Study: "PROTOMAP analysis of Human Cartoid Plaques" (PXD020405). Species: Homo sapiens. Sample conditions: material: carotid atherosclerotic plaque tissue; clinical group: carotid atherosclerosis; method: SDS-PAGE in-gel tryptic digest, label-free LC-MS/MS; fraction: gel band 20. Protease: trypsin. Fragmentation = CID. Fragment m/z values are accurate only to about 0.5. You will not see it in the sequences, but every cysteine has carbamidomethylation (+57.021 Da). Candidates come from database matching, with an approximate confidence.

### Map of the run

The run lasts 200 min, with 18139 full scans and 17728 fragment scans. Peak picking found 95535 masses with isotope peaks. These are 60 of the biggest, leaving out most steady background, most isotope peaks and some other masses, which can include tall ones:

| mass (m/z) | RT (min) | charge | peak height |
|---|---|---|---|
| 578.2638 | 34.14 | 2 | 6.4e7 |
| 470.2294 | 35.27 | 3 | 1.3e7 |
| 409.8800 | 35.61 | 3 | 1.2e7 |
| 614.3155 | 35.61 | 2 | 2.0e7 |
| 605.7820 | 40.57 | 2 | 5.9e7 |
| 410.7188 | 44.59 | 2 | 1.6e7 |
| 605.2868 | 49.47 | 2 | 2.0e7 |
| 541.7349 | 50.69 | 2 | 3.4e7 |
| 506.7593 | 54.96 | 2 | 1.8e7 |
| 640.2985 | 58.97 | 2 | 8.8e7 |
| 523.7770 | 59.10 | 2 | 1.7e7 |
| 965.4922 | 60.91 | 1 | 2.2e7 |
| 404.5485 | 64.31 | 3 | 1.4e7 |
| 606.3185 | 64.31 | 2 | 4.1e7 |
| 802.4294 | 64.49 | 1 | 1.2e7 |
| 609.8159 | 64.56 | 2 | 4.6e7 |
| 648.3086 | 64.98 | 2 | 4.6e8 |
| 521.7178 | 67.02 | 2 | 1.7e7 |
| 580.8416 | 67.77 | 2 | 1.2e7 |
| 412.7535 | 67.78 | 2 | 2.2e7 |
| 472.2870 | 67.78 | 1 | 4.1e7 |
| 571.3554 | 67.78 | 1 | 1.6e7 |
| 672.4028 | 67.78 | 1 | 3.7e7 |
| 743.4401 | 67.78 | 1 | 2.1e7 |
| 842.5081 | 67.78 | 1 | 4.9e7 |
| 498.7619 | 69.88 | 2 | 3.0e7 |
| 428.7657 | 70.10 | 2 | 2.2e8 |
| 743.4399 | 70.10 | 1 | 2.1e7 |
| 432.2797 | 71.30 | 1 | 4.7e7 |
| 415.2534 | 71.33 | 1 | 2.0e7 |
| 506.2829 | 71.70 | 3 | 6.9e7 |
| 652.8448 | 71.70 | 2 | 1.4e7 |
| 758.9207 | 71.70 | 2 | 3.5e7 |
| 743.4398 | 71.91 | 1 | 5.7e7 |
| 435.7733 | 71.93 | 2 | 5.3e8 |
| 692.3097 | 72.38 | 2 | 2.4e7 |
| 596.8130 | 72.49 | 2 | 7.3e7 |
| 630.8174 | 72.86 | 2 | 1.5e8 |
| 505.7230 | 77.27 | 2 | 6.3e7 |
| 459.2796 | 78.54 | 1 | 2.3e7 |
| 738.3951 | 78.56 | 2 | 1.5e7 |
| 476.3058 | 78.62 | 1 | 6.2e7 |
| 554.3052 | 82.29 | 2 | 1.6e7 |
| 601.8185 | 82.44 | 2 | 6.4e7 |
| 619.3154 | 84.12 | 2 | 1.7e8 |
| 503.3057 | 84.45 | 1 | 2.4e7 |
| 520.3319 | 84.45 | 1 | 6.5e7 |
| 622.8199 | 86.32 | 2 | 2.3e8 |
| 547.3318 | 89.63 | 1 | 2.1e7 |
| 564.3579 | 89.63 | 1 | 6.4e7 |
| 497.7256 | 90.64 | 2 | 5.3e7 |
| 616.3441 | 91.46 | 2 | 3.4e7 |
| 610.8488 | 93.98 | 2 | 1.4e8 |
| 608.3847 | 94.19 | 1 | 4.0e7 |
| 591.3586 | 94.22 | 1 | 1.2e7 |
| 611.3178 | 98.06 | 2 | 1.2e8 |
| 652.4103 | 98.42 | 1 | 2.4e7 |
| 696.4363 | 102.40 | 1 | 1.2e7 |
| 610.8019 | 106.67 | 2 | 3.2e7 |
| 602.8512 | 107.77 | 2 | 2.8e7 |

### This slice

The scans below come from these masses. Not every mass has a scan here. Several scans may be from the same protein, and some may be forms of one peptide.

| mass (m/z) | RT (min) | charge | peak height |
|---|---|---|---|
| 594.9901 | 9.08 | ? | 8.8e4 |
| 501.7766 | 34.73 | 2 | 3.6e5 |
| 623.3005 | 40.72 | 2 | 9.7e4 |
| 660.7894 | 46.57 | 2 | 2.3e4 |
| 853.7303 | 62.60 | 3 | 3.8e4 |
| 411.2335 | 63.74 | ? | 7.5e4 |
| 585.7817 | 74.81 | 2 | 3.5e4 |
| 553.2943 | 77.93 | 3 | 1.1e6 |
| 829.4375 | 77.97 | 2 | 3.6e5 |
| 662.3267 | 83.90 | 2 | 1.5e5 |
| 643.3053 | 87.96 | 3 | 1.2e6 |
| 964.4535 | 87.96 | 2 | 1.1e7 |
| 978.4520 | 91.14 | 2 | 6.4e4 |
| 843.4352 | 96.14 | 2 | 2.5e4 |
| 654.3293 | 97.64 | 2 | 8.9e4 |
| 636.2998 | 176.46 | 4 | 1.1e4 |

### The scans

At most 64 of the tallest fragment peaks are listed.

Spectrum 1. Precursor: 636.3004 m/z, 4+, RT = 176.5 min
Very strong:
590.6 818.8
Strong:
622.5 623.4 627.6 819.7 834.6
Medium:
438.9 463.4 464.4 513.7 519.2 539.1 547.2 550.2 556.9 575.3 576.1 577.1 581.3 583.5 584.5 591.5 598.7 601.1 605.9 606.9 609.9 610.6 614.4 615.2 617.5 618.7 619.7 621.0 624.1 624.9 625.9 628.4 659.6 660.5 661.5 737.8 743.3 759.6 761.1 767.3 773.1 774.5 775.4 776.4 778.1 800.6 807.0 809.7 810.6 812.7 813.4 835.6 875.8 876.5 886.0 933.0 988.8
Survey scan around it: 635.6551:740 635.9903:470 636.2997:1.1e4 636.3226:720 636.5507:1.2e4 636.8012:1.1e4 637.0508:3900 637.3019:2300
What each peak is:
* 463.4 = b8++
* 550.2 = b5
* 590.6 = b15+++
* 660.5 = y6
* 661.5 = y6 M+1
* 774.5 = y7
* 778.1 = b13++
* 809.7 = y14++
* 834.6 = b14++
Leading candidate: ARPPQEDMTDREQLTNDKTPEA - confident
Protein: Integrin alpha-8 (ITGA8, P53708)

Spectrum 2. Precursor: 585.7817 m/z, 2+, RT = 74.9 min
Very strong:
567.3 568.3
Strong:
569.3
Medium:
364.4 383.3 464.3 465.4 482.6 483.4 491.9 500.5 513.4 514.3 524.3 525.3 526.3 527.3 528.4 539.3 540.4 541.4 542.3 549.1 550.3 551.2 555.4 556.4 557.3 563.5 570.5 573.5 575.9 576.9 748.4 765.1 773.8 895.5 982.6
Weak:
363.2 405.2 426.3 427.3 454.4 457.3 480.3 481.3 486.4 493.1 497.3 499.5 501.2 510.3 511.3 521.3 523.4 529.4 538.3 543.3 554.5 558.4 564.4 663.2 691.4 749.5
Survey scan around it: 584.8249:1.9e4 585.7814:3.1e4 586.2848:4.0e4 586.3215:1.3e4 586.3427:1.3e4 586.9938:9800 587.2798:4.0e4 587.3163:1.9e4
What each peak is: no ion series assigned
Leading candidate: no peptide assigned

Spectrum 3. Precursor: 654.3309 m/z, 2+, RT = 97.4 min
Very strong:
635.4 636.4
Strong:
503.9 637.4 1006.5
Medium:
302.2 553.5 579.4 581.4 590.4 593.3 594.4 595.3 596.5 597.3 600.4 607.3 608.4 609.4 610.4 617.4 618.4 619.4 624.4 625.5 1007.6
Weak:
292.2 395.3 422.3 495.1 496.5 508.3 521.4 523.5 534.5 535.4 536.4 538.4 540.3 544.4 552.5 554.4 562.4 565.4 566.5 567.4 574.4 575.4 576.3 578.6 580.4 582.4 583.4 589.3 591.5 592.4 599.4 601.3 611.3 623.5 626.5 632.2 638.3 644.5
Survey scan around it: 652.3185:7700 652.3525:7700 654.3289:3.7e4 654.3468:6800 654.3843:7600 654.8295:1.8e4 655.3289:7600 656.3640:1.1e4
What each peak is:
* 302.2 = b3
* 422.3 = y3
* 503.9 = y8++
* 535.4 = y4
* 553.5 = y9++
* 1006.5 = y8
* 1007.6 = y8 M+1
Leading candidate: MAVPTCLLQM(+15.99)K - likely
Protein: COMM domain-containing protein 9 (COMMD9, Q9P000), if the peptide is right

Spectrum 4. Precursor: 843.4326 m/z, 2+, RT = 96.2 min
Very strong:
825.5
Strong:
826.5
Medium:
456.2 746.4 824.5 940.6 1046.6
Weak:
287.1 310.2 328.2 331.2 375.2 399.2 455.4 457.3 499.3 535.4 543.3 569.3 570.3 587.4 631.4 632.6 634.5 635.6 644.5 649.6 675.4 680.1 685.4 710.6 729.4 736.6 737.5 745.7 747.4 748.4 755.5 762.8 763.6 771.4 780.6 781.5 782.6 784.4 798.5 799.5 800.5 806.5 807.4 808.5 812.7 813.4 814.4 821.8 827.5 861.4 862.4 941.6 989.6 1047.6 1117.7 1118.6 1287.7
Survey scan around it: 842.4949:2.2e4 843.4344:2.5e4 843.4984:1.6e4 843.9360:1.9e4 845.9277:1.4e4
What each peak is:
* 399.2 = b4
* 456.2 = b5
* 457.3 = b5 M+1
* 569.3 = b6
* 631.4 = y5-H2O
* 632.6 = y5-H2O M+1
* 680.1 = y13++
* 746.4 = y6
* 747.4 = y6 M+1
* 807.4 = b9-H2O
* 825.5 = b9
* 826.5 = b9 M+1
* 861.4 = y7
* 862.4 = y7 M+1
* 940.6 = b10
* 941.6 = b10 M+1
* 1046.6 = y9
* 1047.6 = y9 M+1
* 1117.7 = y10
* 1287.7 = y12
Leading candidate: (+27.99)-VTVAGLAGKDPVQCSR - likely; alternatively VT(+27.99)VAGLAGKDPVQCSR - unlikely
These differ only in where the modification sits.
Protein: Parkinson disease protein 7 (PARK7, Q99497)

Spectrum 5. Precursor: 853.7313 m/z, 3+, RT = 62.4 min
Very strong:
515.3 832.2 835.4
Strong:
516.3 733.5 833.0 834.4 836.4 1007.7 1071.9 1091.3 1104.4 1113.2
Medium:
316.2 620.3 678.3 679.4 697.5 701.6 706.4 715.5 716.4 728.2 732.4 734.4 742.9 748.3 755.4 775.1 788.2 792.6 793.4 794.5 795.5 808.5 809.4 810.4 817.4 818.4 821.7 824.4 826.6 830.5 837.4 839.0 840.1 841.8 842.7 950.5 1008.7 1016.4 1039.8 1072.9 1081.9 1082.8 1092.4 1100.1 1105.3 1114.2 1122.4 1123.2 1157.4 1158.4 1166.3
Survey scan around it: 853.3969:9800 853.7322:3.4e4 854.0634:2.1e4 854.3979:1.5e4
What each peak is:
* 316.2 = y3
* 701.6 = y12++
* 794.5 = b7
* 809.4 = y14++
* 1007.7 = b17++
* 1071.9 = b18++
* 1113.2 = b19-H2O++
* 1122.4 = b19++
* 1166.3 = y20++
Leading candidate: ARPPQEDM(+15.99)TDREQLTNDKTPEA as its M+1 isotope - possible
Protein: Integrin alpha-8 (ITGA8, P53708), if the peptide is right

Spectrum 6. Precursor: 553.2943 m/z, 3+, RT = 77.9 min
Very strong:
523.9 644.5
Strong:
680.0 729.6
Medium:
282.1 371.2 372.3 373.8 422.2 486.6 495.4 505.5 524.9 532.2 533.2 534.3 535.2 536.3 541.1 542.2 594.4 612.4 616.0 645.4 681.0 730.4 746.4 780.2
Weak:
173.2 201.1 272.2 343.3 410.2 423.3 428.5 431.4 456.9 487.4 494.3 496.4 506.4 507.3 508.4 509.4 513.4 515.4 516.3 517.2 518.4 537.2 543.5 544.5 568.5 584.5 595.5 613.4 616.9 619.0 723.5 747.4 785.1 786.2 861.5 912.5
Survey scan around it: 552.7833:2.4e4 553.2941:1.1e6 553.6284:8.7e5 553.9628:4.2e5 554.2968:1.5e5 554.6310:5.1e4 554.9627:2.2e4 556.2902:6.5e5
What each peak is:
* 173.2 = a2
* 201.1 = b2
* 272.2 = a3
* 282.1 = b3-H2O
* 371.2 = b4
* 373.8 = y6++
* 410.2 = b5-H2O
* 422.2 = y3
* 423.3 = y3 M+1
* 456.9 = b10++
* 495.4 = y8++
* 505.5 = b11++
* 523.9 = y9++
* 532.2 = y4-H2O
* 541.1 = b6
* 542.2 = b6 M+1
* 594.4 = b7-H2O
* 595.5 = b7-H2O M+1
* 612.4 = b7
* 613.4 = b7 M+1
* 616.0 = y11++
* 619.0 = b13++
* 644.5 = y12++
* 680.0 = y13++
* 729.6 = y14++
* 746.4 = y6
* 747.4 = y6 M+1
* 861.5 = y7
* 912.5 = b10
Leading candidate: VTVAGLAGKDPVQCSR - confident
Protein: Parkinson disease protein 7 (PARK7, Q99497)

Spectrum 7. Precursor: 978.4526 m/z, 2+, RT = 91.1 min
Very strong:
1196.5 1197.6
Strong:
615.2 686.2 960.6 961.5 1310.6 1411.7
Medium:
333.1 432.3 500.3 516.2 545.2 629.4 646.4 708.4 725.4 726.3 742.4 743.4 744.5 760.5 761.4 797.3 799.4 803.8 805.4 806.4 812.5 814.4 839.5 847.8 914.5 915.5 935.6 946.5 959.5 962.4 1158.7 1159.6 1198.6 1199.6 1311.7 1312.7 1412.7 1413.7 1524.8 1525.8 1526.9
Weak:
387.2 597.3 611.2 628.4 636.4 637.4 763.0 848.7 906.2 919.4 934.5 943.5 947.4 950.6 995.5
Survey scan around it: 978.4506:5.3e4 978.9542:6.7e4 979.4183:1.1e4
What each peak is:
* 333.1 = b3
* 432.3 = b4
* 545.2 = b5
* 628.4 = b6-H2O
* 629.4 = b6-NH3
* 636.4 = y6
* 646.4 = b6
* 742.4 = b7-H2O
* 743.4 = b7-NH3
* 744.5 = b7-NH3 M+1
* 760.5 = b7
* 761.4 = b7 M+1
* 763.0 = y14++
* 799.4 = y7
* 812.5 = y15++
* 839.5 = b8-H2O
* 914.5 = y8
* 915.5 = y8 M+1
* 1196.5 = y11
* 1197.6 = y11 M+1
* 1310.6 = y12
* 1311.7 = y12 M+1
* 1411.7 = y13
* 1412.7 = y13 M+1
* 1524.8 = y14
* 1525.8 = y14 M+1
Leading candidate: FNAVLTNPQGDYDTS(+27.99)TGK - possible; alternatively FNAVLTNPQGDYDT(+27.99)STGK - unlikely; alternatively FNAVLTNPQGDYDTST(+27.99)GK - unlikely
These differ only in where the modification sits.
Protein: Complement C1q subcomponent subunit C (C1QC, P02747)

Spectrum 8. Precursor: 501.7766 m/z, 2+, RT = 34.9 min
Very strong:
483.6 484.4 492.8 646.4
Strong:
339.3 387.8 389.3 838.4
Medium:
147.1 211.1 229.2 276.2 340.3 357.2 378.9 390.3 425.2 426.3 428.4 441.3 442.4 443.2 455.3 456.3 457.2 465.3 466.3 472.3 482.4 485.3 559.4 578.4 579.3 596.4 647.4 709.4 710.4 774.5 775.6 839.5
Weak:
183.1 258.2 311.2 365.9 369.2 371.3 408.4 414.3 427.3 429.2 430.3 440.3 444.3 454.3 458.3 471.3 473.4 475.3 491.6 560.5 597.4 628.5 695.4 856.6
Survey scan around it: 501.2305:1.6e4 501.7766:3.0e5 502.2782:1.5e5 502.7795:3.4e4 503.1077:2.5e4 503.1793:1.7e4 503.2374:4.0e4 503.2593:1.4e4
What each peak is:
* 147.1 = y1
* 211.1 = b2-NH3
* 258.2 = y2-H2O
* 276.2 = y2
* 339.3 = b3-H2O
* 357.2 = b3
* 371.3 = y3-H2O
* 389.3 = y3
* 390.3 = y3 M+1
* 492.8 = precursor-H2O++
* 596.4 = b5-H2O
* 646.4 = y5
* 647.4 = y5 M+1
* 709.4 = b6-H2O
* 838.4 = b7-H2O
* 839.5 = b7-H2O M+1
* 856.6 = b7
Leading candidate: NIEKEIEK - probable
Protein: Pseudouridylate synthase PUS7L (PUS7L, Q9H0K6)

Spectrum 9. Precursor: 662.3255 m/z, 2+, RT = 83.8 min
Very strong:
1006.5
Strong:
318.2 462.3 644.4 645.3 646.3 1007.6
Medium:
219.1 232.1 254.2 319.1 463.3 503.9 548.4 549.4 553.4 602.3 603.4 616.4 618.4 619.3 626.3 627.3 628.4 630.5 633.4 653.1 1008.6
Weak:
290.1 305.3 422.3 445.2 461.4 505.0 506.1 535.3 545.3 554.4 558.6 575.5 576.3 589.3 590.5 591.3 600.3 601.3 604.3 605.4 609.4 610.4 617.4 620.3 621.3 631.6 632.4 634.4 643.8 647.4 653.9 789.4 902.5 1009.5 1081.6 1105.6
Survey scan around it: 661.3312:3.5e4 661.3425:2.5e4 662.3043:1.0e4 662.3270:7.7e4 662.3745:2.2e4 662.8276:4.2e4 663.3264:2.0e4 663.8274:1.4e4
What each peak is:
* 219.1 = b2
* 290.1 = a3
* 318.2 = b3
* 422.3 = y3
* 535.3 = y4
* 553.4 = y9++
* 653.1 = precursor-H2O++
* 789.4 = b7
* 902.5 = b8
* 1006.5 = y8
* 1007.6 = y8 M+1
* 1105.6 = y9
Leading candidate: M(+15.99)AVPTCLLQM(+15.99)K - probable
Protein: COMM domain-containing protein 9 (COMMD9, Q9P000)

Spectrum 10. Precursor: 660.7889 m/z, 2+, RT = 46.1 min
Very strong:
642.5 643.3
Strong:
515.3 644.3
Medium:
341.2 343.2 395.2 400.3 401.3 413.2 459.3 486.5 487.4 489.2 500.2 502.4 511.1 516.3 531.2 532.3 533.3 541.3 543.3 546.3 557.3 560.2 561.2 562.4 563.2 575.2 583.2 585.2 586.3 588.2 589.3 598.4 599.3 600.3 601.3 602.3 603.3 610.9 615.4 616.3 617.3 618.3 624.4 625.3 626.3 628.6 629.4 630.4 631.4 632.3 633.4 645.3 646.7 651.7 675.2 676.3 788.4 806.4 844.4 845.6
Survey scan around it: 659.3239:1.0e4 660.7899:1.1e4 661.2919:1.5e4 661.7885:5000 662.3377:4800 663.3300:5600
What each peak is:
* 459.3 = b4-H2O
* 515.3 = y5
* 516.3 = y5 M+1
* 560.2 = b5-H2O
* 651.7 = precursor-H2O++
* 675.2 = b6-H2O
* 676.3 = b6-H2O M+1
* 788.4 = b7-H2O
* 806.4 = b7
* 844.4 = y8
* 845.6 = y8 M+1
Leading candidate: EEAM(+15.99)TDLPAGDR - possible
Protein: Death domain-containing protein CRADD (CRADD, P78560), if the peptide is right

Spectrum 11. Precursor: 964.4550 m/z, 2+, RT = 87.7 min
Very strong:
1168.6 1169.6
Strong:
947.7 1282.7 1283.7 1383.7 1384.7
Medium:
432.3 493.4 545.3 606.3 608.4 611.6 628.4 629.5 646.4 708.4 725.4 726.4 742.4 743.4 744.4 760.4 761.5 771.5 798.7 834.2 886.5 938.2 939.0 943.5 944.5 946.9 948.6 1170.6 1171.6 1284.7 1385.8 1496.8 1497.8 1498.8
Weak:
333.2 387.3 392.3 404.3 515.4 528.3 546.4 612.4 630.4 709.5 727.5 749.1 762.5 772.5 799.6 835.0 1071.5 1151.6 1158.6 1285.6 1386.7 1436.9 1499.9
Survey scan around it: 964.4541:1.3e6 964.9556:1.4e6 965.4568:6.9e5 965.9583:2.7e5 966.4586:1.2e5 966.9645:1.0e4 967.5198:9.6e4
What each peak is:
* 333.2 = b3
* 392.3 = y4
* 404.3 = a4
* 432.3 = b4
* 493.4 = y5
* 528.3 = b5-NH3
* 545.3 = b5
* 608.4 = y6
* 628.4 = b6-H2O
* 629.5 = b6-NH3
* 630.4 = b6-NH3 M+1
* 646.4 = b6
* 742.4 = b7-H2O
* 743.4 = b7-NH3
* 744.4 = b7-NH3 M+1
* 749.1 = y14++
* 760.4 = b7
* 761.5 = b7 M+1
* 771.5 = y7
* 772.5 = y7 M+1
* 798.7 = y15++
* 834.2 = y16++
* 886.5 = y8
* 943.5 = y9
* 944.5 = y9 M+1
* 1071.5 = y10
* 1151.6 = y11-NH3
* 1168.6 = y11
* 1169.6 = y11 M+1
* 1282.7 = y12
* 1283.7 = y12 M+1
* 1383.7 = y13
* 1384.7 = y13 M+1
* 1496.8 = y14
* 1497.8 = y14 M+1
Leading candidate: FNAVLTNPQGDYDTSTGK - confident
Protein: Complement C1q subcomponent subunit C (C1QC, P02747)

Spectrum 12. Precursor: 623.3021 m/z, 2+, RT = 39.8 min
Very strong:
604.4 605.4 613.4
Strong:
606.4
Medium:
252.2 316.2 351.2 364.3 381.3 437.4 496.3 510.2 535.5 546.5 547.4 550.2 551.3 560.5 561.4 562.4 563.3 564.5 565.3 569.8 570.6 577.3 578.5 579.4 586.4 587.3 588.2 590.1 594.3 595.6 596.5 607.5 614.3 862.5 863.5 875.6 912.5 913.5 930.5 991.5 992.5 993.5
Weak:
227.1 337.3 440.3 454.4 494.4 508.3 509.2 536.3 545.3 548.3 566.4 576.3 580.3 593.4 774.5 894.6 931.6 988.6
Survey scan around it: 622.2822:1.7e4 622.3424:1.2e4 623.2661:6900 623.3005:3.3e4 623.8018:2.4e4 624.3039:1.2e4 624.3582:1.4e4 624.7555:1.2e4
What each peak is:
* 316.2 = y3
* 454.4 = b4-H2O
* 545.3 = y5
* 586.4 = b5
* 774.5 = y7
* 912.5 = b8-H2O
* 913.5 = b8-H2O M+1
* 930.5 = b8
* 931.6 = b8 M+1
Leading candidate: EQLTNDKTPEA - probable
Protein: Integrin alpha-8 (ITGA8, P53708)

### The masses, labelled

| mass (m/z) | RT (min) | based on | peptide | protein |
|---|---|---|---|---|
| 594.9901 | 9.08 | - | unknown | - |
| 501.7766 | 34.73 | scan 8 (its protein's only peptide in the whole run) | NIEKEIEK | PUS7L (rests on one peptide) |
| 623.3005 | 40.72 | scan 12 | EQLTNDKTPEA | ITGA8 |
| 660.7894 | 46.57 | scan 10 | EEAM(+15.99)TDLPAGDR (uncertain) | CRADD, if the peptide is right |
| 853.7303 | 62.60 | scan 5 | ARPPQEDM(+15.99)TDREQLTNDKTPEA as its M+1 isotope (only a guess) | ITGA8, if the peptide is right |
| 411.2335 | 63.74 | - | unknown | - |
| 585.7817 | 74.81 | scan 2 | unknown | - |
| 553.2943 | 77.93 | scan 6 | VTVAGLAGKDPVQCSR | PARK7 |
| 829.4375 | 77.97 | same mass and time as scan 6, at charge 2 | VTVAGLAGKDPVQCSR | PARK7 |
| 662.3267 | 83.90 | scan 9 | M(+15.99)AVPTCLLQM(+15.99)K | COMMD9 |
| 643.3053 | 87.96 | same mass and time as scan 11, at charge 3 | FNAVLTNPQGDYDTSTGK | C1QC |
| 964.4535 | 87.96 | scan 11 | FNAVLTNPQGDYDTSTGK | C1QC |
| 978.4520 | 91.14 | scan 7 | FNAVLTNPQGDYDTS(+27.99)TGK (site uncertain) | C1QC |
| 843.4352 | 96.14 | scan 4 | (+27.99)-VTVAGLAGKDPVQCSR (site uncertain) | PARK7 |
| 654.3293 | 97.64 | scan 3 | MAVPTCLLQM(+15.99)K (uncertain) | COMMD9, if the peptide is right |
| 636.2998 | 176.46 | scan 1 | ARPPQEDMTDREQLTNDKTPEA | ITGA8 |

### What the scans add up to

- Scans 1 and 12: 2 peptides of Integrin alpha-8 (ITGA8, P53708). These scans cover residues 1042-1063 of its 1063 residues. Scan 5 may belong here too.